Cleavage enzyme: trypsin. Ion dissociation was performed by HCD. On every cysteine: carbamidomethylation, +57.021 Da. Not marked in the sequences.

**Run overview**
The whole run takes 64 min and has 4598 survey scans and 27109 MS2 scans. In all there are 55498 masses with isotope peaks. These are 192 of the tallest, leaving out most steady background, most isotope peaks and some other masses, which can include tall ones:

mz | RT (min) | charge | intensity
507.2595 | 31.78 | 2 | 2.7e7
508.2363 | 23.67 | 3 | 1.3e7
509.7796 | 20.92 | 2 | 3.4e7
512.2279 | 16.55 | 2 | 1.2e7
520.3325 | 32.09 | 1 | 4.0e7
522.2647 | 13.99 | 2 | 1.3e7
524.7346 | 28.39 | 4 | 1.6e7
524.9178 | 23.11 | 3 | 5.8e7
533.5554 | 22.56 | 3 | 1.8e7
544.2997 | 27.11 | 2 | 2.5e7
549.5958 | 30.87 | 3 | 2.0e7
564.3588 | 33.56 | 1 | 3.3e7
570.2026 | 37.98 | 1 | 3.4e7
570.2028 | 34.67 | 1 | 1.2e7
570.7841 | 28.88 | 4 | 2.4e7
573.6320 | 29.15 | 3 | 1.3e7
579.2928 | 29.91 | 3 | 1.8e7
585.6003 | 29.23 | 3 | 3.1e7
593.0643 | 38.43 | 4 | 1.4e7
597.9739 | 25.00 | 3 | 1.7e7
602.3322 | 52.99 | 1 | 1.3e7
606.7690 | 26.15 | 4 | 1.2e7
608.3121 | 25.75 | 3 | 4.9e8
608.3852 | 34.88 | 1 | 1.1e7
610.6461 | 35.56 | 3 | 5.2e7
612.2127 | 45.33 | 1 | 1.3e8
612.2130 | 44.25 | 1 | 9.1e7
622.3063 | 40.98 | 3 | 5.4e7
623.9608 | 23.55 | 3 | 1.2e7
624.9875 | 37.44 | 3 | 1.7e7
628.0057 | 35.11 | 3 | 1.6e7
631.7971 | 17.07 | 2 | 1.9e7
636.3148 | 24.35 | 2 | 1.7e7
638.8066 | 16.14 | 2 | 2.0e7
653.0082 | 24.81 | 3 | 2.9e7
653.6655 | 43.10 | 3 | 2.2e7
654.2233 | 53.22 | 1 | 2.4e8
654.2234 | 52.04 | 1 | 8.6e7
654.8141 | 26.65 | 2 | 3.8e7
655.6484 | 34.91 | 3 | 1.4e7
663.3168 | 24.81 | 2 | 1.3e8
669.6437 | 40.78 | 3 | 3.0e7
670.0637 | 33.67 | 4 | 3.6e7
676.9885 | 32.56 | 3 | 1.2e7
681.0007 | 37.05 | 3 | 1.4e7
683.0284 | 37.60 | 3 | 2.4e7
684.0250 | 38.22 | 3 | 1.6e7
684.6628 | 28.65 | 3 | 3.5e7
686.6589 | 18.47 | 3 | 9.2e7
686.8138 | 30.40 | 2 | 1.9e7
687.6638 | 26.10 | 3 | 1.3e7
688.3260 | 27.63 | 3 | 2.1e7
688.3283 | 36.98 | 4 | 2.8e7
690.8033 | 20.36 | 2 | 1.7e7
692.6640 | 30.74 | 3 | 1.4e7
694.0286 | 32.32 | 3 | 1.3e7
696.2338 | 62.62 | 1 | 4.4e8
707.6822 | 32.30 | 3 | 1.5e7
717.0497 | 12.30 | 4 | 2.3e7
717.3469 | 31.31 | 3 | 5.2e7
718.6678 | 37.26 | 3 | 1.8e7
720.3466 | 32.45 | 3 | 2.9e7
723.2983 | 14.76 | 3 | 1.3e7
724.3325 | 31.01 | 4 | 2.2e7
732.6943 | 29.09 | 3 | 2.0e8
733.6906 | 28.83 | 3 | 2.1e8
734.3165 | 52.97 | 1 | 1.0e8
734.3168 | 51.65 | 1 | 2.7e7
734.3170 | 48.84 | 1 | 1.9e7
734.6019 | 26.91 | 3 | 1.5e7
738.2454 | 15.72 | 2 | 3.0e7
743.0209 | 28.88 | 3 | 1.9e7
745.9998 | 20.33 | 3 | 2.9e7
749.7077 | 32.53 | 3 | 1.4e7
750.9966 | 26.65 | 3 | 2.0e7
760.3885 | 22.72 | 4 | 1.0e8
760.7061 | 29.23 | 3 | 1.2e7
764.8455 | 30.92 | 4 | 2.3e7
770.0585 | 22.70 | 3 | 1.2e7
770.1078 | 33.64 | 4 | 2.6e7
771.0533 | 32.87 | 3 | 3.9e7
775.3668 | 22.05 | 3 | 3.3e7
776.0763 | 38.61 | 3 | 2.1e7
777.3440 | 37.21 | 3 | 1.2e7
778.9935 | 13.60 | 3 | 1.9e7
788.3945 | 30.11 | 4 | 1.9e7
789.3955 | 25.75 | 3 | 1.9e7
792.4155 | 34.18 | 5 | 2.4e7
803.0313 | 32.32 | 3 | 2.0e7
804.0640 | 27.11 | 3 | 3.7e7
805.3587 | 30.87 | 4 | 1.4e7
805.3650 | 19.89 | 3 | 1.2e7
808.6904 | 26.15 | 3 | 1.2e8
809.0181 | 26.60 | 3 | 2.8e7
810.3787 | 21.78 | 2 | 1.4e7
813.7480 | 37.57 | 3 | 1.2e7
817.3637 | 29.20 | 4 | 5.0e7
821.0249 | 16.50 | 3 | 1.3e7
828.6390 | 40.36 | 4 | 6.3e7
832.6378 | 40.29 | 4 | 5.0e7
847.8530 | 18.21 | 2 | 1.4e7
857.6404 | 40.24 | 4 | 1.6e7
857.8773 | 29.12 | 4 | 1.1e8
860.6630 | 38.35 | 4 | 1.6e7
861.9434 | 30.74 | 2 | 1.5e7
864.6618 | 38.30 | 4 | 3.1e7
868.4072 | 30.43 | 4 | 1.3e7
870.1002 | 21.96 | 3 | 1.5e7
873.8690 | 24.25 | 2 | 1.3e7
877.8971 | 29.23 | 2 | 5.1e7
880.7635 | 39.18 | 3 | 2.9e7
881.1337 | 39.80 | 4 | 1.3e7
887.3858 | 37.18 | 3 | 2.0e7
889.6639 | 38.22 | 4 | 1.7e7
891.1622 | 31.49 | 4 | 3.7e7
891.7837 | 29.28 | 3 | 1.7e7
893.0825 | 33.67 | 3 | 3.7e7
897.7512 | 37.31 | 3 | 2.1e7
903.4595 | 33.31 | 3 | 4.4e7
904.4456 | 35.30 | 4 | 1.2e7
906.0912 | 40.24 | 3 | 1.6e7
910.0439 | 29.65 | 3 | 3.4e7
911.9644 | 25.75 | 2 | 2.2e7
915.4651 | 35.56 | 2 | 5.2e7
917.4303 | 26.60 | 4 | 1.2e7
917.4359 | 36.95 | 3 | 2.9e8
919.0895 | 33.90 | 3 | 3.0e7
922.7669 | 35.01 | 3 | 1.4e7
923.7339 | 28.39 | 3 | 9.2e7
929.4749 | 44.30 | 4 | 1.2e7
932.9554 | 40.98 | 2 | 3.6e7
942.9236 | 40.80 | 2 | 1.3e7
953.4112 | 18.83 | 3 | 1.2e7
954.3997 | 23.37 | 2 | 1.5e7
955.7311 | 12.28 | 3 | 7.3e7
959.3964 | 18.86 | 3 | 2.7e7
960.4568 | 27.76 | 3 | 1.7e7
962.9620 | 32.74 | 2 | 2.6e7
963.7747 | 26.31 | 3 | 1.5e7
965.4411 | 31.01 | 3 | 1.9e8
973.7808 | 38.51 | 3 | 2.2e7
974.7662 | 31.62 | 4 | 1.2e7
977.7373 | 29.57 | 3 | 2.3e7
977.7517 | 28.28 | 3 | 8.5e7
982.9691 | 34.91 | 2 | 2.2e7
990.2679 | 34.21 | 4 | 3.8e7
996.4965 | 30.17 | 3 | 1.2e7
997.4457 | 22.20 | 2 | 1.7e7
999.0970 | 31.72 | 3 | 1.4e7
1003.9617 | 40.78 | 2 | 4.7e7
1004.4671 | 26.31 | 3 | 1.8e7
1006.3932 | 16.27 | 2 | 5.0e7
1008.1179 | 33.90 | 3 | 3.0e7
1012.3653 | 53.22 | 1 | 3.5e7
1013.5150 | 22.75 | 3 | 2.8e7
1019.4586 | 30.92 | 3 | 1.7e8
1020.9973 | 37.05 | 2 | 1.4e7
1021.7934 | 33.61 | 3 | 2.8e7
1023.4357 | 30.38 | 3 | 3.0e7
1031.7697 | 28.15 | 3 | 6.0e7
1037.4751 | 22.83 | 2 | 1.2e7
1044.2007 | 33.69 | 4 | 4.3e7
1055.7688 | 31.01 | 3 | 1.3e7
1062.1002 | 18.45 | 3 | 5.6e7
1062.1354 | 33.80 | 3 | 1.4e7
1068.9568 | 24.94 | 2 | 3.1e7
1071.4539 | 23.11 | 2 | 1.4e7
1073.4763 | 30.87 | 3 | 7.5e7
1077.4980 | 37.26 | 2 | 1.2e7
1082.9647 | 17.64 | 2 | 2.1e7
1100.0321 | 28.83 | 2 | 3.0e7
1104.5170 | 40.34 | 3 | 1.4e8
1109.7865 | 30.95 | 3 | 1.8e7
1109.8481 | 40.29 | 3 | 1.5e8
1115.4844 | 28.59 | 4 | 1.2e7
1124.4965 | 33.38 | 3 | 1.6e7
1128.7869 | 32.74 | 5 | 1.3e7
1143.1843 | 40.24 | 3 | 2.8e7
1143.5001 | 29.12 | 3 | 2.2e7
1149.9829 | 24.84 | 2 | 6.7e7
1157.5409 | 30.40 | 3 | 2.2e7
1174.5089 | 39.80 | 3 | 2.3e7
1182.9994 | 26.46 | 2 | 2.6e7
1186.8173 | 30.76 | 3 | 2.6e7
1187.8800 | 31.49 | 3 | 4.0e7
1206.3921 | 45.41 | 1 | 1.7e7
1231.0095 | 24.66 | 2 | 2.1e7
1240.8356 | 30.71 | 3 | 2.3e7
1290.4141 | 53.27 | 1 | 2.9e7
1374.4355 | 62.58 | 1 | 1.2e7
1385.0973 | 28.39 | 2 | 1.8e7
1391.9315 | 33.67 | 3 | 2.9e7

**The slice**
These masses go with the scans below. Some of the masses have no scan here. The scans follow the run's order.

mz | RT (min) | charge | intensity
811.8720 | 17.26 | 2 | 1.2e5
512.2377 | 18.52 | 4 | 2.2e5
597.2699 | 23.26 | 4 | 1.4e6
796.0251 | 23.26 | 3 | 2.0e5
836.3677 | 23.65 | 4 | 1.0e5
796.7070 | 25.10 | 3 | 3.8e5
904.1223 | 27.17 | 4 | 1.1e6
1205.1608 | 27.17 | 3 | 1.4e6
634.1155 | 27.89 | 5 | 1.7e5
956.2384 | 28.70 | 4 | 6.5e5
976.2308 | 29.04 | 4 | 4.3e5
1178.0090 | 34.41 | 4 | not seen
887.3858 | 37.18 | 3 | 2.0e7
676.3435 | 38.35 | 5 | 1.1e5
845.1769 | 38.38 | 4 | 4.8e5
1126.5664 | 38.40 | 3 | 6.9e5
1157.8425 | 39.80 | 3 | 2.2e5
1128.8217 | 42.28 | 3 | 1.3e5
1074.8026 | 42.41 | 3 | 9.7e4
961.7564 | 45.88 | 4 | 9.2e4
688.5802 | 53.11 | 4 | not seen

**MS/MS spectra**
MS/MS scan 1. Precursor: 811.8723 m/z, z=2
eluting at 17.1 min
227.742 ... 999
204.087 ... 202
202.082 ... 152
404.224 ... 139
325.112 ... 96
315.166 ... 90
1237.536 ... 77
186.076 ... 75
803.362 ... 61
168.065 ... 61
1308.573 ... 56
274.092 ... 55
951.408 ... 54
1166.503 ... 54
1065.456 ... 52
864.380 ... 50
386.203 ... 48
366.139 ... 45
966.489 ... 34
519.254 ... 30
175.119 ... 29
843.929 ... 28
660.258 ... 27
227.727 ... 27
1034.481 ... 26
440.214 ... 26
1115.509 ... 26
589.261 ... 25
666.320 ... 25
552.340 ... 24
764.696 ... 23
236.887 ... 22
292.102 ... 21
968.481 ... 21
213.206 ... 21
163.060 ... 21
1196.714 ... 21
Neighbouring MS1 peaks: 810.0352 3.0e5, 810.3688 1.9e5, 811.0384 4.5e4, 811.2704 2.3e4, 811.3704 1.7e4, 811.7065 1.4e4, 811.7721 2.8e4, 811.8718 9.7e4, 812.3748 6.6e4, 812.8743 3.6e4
Labelled peaks: 175.119 y1, 202.082 b2, 315.166 b3, 386.203 b4, 404.224 y4, 440.214 b5-NH3, 519.254 y5, 589.261 y6-NH3, 803.362 precursor-NH3++, 864.380 y9, 951.408 y10, 1065.456 y11, 1166.503 y12, 1237.536 y13, 1308.573 y14
Candidate: SNIAATNSGSNSN(deam)GATR (confident, 98%)

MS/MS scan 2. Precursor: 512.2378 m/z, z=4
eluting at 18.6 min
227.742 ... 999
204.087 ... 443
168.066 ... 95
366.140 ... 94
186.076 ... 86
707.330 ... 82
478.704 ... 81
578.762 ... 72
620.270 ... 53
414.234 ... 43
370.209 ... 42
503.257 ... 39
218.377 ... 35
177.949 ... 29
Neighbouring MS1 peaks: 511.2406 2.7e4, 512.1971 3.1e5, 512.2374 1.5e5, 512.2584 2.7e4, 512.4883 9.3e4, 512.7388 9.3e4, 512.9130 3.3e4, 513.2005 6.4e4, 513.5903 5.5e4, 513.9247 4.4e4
Labelled peaks: 478.704 y8++, 578.762 y10++, 707.330 y13++
Candidate: AASSTSQSGLSISSHNCSHK (tentative, 60%); else something unlisted (tentative, 40%)

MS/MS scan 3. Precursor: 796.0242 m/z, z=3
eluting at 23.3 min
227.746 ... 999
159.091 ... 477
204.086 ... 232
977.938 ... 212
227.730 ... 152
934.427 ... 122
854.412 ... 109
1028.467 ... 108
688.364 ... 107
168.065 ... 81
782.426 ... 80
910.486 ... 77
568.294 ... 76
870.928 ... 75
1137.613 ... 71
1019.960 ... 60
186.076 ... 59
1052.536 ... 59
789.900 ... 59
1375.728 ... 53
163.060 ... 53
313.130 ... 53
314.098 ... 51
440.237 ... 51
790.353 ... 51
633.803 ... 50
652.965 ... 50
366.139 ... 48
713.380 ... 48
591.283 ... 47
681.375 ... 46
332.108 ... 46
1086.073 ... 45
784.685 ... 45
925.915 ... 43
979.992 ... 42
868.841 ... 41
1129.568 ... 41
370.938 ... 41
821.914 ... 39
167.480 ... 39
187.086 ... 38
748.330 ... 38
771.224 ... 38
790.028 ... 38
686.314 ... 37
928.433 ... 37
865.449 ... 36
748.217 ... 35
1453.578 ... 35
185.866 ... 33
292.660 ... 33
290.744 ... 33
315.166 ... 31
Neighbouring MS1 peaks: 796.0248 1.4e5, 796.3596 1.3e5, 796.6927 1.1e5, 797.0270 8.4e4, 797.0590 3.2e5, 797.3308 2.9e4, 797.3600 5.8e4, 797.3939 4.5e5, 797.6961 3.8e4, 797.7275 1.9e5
Labelled peaks: 159.091 imm(W), 313.130 b3-H2O, 440.237 y3, 568.294 y4, 681.375 y5, 782.426 y6, 790.028 precursor-H2O+++, 790.353 precursor-NH3+++, 854.412 y15++, 910.486 y7, 925.915 y16-NH3++, 934.427 y16++, 977.938 y17++, 1019.960 y18-NH3++, 1028.467 y18++, 1137.613 y9
Candidate: GSWTSCSSGSHDNIQTIQHQR (confident, 99%)

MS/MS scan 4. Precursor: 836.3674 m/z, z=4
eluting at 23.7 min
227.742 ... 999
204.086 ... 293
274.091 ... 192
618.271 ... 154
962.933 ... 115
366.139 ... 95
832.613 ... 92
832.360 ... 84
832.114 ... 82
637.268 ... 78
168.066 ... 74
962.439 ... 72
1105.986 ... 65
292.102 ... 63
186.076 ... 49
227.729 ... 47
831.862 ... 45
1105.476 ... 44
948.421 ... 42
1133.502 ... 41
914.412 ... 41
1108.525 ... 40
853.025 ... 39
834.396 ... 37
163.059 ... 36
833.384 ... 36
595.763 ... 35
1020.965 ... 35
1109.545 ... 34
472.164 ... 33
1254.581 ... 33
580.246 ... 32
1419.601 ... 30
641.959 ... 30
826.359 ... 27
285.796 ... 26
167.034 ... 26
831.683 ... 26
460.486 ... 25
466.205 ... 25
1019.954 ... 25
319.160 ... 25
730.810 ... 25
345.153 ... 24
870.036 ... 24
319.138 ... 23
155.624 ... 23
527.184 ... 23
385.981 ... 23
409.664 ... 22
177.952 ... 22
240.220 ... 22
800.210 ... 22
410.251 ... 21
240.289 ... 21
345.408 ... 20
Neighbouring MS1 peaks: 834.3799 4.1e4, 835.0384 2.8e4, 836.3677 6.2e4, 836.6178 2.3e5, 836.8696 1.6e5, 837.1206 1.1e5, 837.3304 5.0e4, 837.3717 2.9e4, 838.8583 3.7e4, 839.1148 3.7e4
Labelled peaks: 319.138 b6++, 319.160 y3, 466.205 b4, 472.164 internal PSDGD, 580.246 b5, 595.763 b12++, 618.271 y6, 637.268 b6, 641.959 y20+++, 826.359 y17-NH3++, 831.862 precursor-H2O++++, 832.114 precursor-NH3++++, 832.360 precursor-NH3++++ iso1, 832.613 precursor-NH3++++ iso2, 833.384 b8, 948.421 b9, 962.439 y20++, 962.933 y20++ iso1, 1105.476 y23++, 1105.986 b22++, 1133.502 b11, 1419.601 b14
Candidate: HAEQNGPVDGQGDNPGTQAAEHGADTAVPSDGDK (fairly confident, 90%)

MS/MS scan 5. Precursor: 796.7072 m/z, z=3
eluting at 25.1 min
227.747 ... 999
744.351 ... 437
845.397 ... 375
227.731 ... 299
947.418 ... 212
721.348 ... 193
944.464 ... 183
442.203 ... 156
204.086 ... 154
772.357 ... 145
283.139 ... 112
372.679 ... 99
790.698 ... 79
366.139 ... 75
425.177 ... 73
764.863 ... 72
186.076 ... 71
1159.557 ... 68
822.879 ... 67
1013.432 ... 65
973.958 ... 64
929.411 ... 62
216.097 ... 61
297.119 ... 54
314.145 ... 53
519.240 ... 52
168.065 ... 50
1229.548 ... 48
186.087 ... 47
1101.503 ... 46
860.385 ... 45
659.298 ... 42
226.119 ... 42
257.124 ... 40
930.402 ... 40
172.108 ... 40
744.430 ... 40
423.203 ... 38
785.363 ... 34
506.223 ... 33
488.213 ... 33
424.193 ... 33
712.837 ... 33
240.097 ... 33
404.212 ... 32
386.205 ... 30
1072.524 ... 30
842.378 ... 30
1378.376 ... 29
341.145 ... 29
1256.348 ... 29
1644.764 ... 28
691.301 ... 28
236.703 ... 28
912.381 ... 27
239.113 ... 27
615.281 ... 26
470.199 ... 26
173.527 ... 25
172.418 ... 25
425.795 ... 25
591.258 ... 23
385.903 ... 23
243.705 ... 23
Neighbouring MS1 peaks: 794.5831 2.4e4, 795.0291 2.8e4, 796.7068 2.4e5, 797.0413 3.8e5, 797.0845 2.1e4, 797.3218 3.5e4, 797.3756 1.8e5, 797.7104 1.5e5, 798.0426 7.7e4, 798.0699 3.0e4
Labelled peaks: 186.087 b2, 216.097 internal QS, 226.119 internal QP, 239.113 b3-H2O, 240.097 b3-NH3, 257.124 b3, 283.139 internal GQP, 297.119 b4-NH3, 314.145 b4, 341.145 internal PQD, 372.679 y6++, 386.205 y3-H2O, 404.212 y3, 423.203 y7++, 424.193 b5-H2O, 425.177 b5-NH3, 442.203 b5, 506.223 internal PSSFS, 519.240 y4, 712.837 y13-NH3++, 721.348 y13++, 744.351 y6, 764.863 y14++, 790.698 precursor-H2O+++, 842.378 b9-H2O, 845.397 y7, 860.385 b9, 929.411 b10-H2O, 944.464 y8, 947.418 b10, 973.958 y18++, 1072.524 y9, 1159.557 y10, 1229.548 b13, 1644.764 b17
Candidate: QGAGQPSSFSPGQSQVTPQDQEK (confident, 99%)

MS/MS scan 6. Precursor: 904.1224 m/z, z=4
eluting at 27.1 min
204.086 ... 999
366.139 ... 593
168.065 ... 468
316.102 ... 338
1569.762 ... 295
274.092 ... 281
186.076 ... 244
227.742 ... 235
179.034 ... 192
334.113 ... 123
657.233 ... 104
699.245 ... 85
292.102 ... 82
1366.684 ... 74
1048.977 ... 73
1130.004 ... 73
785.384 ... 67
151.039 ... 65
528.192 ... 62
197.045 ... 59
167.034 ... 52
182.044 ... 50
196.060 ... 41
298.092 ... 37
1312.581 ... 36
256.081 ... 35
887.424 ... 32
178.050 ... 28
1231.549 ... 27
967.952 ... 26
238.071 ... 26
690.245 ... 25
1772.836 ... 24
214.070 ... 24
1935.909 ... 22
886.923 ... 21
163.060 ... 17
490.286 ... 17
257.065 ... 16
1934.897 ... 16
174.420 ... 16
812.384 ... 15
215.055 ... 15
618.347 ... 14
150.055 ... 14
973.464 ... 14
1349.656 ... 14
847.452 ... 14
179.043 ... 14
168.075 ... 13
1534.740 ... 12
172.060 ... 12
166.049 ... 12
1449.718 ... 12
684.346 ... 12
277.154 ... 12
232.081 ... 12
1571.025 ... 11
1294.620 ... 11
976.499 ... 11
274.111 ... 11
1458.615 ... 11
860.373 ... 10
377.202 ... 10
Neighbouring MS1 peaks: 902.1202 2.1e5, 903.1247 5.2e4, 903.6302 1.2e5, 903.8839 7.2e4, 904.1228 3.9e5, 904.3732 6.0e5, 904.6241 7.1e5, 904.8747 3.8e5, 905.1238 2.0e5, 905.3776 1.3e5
Labelled peaks: 168.065 HexNAc-2H2O, 186.076 HexNAc-H2O, 204.086 HexNAc, 274.092 NeuAc-H2O, 277.154 b2, 292.102 NeuAc, 366.139 HexHexNAc, 377.202 y3, 490.286 y4, 528.192 Hex2HexNAc, 618.347 y5, 657.233 HexHexNAcNeuAc, 785.384 Y1++, 847.452 y7, 860.373 b7-NH3, 886.923 Y2++, 887.424 Y2++ iso1, 967.952 Y3++, 973.464 b8-NH3, 976.499 y8, 1048.977 Y4++, 1130.004 Y5++, 1366.684 Y0, 1569.762 Y1, 1772.836 Y2, 1934.897 Y3, 1935.909 Y3 iso1
Candidate: YLN(HexNAc5Hex4NeuAc2)ETQQLTEK via the M+1 peak (fairly confident, 90%)

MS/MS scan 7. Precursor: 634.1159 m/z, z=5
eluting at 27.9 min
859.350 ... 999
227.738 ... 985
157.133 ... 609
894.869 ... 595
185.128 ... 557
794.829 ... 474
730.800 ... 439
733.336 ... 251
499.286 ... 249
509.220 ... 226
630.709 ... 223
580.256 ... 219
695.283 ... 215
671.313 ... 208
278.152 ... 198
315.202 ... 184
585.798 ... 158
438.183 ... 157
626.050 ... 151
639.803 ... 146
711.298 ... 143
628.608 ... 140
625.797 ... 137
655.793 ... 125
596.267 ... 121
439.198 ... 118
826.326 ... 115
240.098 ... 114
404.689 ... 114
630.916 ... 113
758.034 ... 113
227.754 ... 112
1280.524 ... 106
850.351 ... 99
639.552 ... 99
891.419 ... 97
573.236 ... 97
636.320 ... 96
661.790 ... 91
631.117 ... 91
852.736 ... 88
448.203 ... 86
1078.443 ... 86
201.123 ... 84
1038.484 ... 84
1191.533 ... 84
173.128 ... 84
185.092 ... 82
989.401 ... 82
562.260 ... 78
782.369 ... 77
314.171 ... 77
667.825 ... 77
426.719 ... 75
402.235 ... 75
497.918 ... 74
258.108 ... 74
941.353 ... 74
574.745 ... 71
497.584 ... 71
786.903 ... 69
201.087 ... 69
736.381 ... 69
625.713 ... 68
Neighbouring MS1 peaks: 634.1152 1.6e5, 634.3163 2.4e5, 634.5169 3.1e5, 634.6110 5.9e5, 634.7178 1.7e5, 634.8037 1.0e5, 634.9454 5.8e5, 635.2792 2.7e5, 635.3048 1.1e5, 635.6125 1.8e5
Labelled peaks: 201.123 y2-NH3, 315.202 y3, 402.235 y4, 404.689 b7++, 439.198 b8-H2O++, 448.203 b8++, 499.286 y5, 562.260 b10++, 630.709 precursor-NH3^5, 671.313 b6, 733.336 b14++
Candidate: RPSTNDHSLDEGVGLVHSNTATEHIPSPAK (fairly confident, 90%)

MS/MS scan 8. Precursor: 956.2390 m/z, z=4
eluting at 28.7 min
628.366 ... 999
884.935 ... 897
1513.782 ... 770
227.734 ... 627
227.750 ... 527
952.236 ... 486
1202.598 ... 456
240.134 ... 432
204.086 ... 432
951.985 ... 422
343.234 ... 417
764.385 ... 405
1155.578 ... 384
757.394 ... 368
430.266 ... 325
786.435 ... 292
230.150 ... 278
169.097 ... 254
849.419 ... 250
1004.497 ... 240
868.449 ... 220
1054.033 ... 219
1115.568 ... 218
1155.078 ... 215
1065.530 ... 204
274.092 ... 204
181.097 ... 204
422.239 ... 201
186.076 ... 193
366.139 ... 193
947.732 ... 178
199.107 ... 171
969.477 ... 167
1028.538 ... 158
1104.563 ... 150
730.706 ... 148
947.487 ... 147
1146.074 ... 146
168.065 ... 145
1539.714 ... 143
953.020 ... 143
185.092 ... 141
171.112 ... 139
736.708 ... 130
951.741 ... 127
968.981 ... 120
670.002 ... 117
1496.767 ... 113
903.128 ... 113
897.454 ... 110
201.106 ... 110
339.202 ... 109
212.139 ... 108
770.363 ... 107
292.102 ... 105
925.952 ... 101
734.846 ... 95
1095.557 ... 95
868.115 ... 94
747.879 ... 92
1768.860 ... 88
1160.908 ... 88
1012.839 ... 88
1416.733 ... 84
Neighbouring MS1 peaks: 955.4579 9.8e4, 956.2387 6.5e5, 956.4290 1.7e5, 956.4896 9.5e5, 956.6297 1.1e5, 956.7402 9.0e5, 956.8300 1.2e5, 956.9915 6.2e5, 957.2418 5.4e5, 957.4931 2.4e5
Labelled peaks: 169.097 internal AP, 171.112 internal AV, 181.097 internal TP-H2O, 185.092 internal SP, 199.107 internal TP, 212.139 b2-H2O, 230.150 b2, 240.134 internal AAP, 339.202 internal PAAV, 343.234 y3, 430.266 y4, 628.366 y6, 670.002 b21+++, 736.708 b23+++, 757.394 y15++, 786.435 y8, 849.419 b17++, 884.935 b18++, 903.128 b28+++, 951.741 precursor-H2O++++, 951.985 precursor-NH3++++, 952.236 precursor-NH3++++ iso1, 968.981 b20++, 969.477 b20++ iso1, 1004.497 b21++, 1012.839 b31+++, 1028.538 y10, 1054.033 b22++, 1065.530 b33+++, 1095.557 b23-H2O++, 1104.563 b23++, 1115.568 y11, 1146.074 b24-H2O++, 1155.078 b24++, 1155.578 b24++ iso1, 1202.598 y12, 1416.733 y14, 1496.767 y15-NH3, 1513.782 y15, 1768.860 b18
Candidate: TKPMASVTNAHTASTQAAPAAVTTPTLSSNQGTPTSPVK (fairly confident, 90%)

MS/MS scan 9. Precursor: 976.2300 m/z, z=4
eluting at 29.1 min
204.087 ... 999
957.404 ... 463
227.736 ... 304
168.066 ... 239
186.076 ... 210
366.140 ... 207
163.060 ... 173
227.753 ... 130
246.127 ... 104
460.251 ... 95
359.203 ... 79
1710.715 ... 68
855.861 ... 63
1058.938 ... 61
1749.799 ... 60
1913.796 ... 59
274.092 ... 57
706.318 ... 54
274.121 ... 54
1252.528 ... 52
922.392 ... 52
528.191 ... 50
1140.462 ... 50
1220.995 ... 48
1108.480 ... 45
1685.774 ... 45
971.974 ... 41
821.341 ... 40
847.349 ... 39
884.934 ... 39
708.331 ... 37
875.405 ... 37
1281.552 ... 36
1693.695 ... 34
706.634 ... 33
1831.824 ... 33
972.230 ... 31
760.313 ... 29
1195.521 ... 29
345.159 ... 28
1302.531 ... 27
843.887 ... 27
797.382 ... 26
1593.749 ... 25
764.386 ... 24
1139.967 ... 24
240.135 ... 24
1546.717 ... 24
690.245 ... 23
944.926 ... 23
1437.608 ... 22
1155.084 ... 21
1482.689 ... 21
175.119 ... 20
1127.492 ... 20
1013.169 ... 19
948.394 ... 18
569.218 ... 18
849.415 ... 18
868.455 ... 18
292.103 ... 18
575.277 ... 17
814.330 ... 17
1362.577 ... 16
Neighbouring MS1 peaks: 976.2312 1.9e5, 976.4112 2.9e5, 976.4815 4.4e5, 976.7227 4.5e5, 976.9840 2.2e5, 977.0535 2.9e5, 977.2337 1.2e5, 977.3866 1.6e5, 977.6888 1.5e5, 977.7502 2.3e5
Against scan 8, this peptide measures about 79.96 Da heavier. Shared peaks include that scan's b17++, b18++ and b24++. Shifted by that mass, divided by the ion's charge: that scan's y6 to 708.331, y15 to 1593.749, y15++ to 797.382.
Labelled peaks: 708.331 y6, 797.382 y15++, 849.415 b17++, 884.934 b18++, 971.974 precursor-NH3++++, 972.230 precursor-NH3++++ iso1, 1155.084 b24++, 1593.749 y15
Candidate: TKPMASVTNAHTASTQAAPAAVTTPTLSSNQGTPTS(ph)PVK (tentative, 55%); else something unlisted (tentative, 45%)

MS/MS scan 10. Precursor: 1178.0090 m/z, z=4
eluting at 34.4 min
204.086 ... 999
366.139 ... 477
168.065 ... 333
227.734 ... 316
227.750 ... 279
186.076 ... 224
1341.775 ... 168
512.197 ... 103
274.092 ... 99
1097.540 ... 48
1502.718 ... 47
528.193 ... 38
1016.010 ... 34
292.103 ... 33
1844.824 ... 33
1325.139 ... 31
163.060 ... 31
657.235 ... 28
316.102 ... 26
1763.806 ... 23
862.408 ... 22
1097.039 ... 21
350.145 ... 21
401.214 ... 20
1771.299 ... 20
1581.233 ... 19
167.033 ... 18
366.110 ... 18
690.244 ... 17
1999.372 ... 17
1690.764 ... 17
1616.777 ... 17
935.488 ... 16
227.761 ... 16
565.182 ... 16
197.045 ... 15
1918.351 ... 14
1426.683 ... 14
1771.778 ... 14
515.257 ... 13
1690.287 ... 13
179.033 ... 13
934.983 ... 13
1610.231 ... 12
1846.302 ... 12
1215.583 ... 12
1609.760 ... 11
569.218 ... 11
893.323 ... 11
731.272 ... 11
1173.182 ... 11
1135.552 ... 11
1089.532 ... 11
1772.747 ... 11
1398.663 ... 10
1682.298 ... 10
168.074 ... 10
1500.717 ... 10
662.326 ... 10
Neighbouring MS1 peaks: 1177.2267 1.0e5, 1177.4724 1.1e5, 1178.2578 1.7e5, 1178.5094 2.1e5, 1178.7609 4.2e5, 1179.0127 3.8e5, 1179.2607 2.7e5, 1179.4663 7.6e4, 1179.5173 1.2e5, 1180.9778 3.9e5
Labelled peaks: 168.065 HexNAc-2H2O, 186.076 HexNAc-H2O, 204.086 HexNAc, 274.092 NeuAc-H2O, 292.103 NeuAc, 366.139 HexHexNAc, 401.214 y3, 512.197 HexHexNAcFuc, 515.257 y4, 528.193 Hex2HexNAc, 657.235 HexHexNAcNeuAc, 662.326 y5, 862.408 y7, 1089.532 y9, 1325.139 Y1++, 1426.683 Y2++, 1502.718 y13, 1616.777 y14
Candidate: SDVLN(HexNAc5Hex5Fuc1NeuAc1)TSLNPTSQQVAEFNPER (fairly confident, 90%)

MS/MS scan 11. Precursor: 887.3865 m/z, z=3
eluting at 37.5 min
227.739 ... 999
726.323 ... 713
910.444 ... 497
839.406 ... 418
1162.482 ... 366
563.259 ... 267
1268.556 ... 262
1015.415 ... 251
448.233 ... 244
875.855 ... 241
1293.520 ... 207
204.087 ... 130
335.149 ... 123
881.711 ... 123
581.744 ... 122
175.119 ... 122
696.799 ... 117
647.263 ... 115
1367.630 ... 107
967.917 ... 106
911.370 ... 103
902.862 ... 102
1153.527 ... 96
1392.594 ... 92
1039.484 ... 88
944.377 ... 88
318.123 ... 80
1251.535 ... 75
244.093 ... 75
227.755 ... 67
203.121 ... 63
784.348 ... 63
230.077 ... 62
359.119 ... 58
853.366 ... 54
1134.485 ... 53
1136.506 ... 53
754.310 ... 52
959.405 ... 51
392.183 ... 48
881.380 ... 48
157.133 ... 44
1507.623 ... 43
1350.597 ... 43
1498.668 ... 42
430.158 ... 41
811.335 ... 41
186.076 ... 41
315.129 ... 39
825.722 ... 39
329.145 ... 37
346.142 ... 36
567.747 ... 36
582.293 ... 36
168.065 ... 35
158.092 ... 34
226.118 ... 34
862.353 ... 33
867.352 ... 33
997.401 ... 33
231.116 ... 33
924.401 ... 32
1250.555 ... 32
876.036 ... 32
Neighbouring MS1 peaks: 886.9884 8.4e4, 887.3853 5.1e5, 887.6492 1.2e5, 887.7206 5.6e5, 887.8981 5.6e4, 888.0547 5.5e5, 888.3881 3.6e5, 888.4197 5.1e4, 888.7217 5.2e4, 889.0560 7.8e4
Labelled peaks: -
Candidate: unassigned

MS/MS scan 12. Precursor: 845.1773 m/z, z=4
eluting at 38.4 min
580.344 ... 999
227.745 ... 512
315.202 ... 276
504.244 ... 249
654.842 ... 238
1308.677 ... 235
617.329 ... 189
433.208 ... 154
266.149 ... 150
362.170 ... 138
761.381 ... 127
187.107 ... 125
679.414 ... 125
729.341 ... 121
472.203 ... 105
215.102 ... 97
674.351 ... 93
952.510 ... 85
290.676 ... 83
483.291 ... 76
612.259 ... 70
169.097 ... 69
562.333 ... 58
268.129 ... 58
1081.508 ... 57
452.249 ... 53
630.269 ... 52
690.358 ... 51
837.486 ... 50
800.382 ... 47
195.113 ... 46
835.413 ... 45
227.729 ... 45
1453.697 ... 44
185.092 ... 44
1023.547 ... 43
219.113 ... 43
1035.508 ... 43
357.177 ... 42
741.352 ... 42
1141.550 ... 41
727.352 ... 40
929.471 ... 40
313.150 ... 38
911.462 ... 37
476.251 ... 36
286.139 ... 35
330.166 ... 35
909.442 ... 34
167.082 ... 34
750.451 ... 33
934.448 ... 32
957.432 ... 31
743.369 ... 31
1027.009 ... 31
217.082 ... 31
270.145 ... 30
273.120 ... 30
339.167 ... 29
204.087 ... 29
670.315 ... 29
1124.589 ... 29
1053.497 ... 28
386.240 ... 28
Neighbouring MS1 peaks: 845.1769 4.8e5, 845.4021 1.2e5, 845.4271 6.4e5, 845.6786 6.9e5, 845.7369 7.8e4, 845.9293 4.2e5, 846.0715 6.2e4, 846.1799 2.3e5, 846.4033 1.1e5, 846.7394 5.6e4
Labelled peaks: 167.082 internal SP-H2O, 169.097 internal PA, 185.092 internal SP, 187.107 a2, 195.113 internal PP, 215.102 b2, 217.082 internal SE, 219.113 internal FA, 266.149 internal PAP, 268.129 internal PST-H2O, 270.145 internal PAT, 273.120 internal SGQ, 286.139 internal PST, 290.676 y6++, 313.150 internal GSPA, 315.202 y3, 330.166 internal SEL, 357.177 internal APST, 362.170 b3, 386.240 y4, 433.208 b4, 472.203 internal PSTAD, 476.251 a5, 483.291 y5, 504.244 b5, 580.344 y6, 617.329 b6, 654.842 y14++, 674.351 b7, 679.414 y7, 690.358 y15++, 743.369 b8-H2O, 750.451 y8, 761.381 b8, 837.486 y9, 911.462 b10-H2O, 929.471 b10, 952.510 y10, 1023.547 y11, 1124.589 y12, 1308.677 y14
Candidate: DVFAALGSPAPATGASGQASELAPSTADSAVPPAPAK (confident, 99%)

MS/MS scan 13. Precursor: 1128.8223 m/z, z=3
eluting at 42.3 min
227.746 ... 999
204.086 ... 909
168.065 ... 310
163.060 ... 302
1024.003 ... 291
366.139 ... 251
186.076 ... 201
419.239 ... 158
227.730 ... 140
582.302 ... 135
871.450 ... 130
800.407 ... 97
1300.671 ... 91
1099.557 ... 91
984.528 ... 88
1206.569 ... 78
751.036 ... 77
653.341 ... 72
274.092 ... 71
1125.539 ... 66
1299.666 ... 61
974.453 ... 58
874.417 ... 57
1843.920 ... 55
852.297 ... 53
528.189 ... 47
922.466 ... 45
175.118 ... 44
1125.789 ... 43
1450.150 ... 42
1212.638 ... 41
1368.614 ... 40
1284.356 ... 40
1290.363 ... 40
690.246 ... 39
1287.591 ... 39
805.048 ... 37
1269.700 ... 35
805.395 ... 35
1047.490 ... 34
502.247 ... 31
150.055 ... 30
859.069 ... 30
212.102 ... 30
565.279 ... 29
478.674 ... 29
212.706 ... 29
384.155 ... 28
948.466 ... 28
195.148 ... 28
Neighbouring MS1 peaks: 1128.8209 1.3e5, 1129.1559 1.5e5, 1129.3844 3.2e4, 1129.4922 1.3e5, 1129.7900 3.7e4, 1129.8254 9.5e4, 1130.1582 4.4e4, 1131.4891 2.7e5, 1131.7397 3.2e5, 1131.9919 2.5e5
Labelled peaks: 168.065 HexNAc-2H2O, 175.118 y1, 186.076 HexNAc-H2O, 204.086 HexNAc, 366.139 HexHexNAc, 419.239 y3, 528.189 Hex2HexNAc, 565.279 y4-NH3, 582.302 y4, 653.341 y5, 800.407 y6, 871.450 y7, 922.466 Y0++, 984.528 y8, 1024.003 Y1++, 1099.557 y9, 1125.539 Y2++, 1206.569 Y3++, 1212.638 y10, 1287.591 Y4++, 1299.666 y11, 1300.671 y11 iso1, 1368.614 Y5++, 1843.920 Y0
Candidate: TESN(HexNAc2Hex7)LSIDIAFAYPFR (fairly confident, 90%)

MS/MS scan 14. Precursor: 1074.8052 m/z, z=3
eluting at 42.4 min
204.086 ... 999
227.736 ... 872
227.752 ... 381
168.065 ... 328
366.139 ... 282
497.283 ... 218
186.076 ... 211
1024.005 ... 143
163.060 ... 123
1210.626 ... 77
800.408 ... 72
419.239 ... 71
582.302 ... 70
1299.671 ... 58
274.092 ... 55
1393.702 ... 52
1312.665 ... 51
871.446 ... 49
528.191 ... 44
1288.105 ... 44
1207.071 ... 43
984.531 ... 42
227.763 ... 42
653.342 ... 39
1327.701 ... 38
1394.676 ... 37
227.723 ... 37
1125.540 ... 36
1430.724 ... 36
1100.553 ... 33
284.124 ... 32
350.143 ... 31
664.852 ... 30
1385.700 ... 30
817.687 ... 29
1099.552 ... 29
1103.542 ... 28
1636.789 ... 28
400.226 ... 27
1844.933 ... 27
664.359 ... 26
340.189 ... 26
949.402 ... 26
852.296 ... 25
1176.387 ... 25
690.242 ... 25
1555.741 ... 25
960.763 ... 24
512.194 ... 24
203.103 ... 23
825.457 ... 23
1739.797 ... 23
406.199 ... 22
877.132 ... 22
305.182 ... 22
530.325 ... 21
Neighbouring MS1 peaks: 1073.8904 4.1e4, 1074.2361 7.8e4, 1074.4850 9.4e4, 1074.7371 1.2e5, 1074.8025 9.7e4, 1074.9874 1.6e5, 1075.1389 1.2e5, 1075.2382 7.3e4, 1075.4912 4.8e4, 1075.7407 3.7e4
Labelled peaks: 168.065 HexNAc-2H2O, 186.076 HexNAc-H2O, 203.103 a2, 204.086 HexNAc, 366.139 HexHexNAc, 419.239 y3, 528.191 Hex2HexNAc, 582.302 y4, 653.342 y5, 800.408 y6, 871.446 y7, 984.531 y8, 1024.005 Y1++, 1099.552 y9, 1100.553 y9 iso1, 1125.540 Y2++, 1299.671 y11
Candidate: TESNLSIDIAFAYPFR plus an N-glycan near 1378 Da; its composition is open (fairly confident, 90%)

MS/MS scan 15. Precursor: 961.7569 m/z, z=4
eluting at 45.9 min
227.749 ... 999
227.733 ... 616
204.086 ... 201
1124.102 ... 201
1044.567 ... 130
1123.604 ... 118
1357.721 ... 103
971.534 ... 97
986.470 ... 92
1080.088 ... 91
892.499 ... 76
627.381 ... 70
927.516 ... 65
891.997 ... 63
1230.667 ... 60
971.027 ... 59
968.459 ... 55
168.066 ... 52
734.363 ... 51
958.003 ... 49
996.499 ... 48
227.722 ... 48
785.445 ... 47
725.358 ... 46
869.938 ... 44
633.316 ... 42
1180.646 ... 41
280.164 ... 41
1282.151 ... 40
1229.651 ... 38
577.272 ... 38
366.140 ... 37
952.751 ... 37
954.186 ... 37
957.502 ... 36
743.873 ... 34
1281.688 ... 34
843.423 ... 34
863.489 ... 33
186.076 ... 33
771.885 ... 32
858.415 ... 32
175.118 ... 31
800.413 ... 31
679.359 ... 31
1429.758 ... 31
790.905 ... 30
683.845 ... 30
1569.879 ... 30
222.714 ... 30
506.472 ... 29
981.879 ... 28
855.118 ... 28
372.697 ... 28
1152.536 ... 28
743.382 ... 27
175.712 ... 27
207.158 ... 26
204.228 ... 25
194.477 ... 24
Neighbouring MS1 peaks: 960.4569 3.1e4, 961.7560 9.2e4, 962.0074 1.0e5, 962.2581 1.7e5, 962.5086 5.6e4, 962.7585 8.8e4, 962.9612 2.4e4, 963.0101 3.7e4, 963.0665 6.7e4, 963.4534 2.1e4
Labelled peaks: 175.118 y1, 577.272 b11-NH3++, 627.381 y5, 633.316 b12-H2O++, 679.359 y12++, 683.845 b13-H2O++, 734.363 b14-H2O++, 743.382 b14++, 785.445 y14++, 790.905 b15-H2O++, 843.423 b16++, 858.415 b8, 863.489 y16++, 869.938 b17-H2O++, 891.997 y17++, 892.499 y17++ iso1, 927.516 y18++, 957.502 precursor-NH3++++, 968.459 b9-H2O, 971.027 y19++, 971.534 y19++ iso1, 986.470 b9, 1044.567 y20++, 1080.088 y21++, 1123.604 y22++, 1124.102 y22++ iso1, 1152.536 b11-H2O, 1229.651 y10, 1230.667 y24++, 1357.721 y12, 1429.758 y28++, 1569.879 y14
Candidate: TLHSQGFSQPSLTTLSAFSAGGVLVGALCNSKPELLR (fairly confident, 90%)

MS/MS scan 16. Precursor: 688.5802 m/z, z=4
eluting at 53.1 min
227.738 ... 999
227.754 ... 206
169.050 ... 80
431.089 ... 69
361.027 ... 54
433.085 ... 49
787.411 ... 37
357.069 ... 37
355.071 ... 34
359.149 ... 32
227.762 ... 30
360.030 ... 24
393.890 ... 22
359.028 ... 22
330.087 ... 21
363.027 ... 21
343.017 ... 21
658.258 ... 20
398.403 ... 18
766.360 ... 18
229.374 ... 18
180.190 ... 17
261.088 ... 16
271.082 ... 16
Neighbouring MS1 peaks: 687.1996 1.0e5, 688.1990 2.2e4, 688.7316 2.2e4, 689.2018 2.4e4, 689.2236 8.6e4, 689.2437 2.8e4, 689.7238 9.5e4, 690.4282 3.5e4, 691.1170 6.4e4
Labelled peaks: -
Candidate: not identified

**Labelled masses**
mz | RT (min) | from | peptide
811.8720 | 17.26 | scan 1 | SNIAATNSGSNSN(deam)GATR
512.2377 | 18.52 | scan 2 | AASSTSQSGLSISSHNCSHK (uncertain)
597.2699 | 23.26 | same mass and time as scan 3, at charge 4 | GSWTSCSSGSHDNIQTIQHQR
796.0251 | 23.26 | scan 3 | GSWTSCSSGSHDNIQTIQHQR
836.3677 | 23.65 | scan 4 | HAEQNGPVDGQGDNPGTQAAEHGADTAVPSDGDK
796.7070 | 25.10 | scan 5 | QGAGQPSSFSPGQSQVTPQDQEK
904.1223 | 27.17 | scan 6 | YLN(HexNAc5Hex4NeuAc2)ETQQLTEK via the M+1 peak
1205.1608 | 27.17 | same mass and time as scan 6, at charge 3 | YLN(HexNAc5Hex4NeuAc2)ETQQLTEK via the M+1 peak
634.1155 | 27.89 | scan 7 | RPSTNDHSLDEGVGLVHSNTATEHIPSPAK
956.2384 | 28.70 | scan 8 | TKPMASVTNAHTASTQAAPAAVTTPTLSSNQGTPTSPVK
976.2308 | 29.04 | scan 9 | TKPMASVTNAHTASTQAAPAAVTTPTLSSNQGTPTS(ph)PVK (uncertain)
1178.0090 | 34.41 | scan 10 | SDVLN(HexNAc5Hex5Fuc1NeuAc1)TSLNPTSQQVAEFNPER
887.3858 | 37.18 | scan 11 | unlabelled
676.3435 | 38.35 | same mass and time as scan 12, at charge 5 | DVFAALGSPAPATGASGQASELAPSTADSAVPPAPAK
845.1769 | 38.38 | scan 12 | DVFAALGSPAPATGASGQASELAPSTADSAVPPAPAK
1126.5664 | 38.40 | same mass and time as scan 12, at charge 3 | DVFAALGSPAPATGASGQASELAPSTADSAVPPAPAK
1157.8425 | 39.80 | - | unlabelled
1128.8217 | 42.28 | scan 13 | TESN(HexNAc2Hex7)LSIDIAFAYPFR
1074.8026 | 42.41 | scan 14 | TESNLSIDIAFAYPFR plus an N-glycan near 1378 Da; its composition is open
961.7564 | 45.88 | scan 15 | TLHSQGFSQPSLTTLSAFSAGGVLVGALCNSKPELLR
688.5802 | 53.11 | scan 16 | unlabelled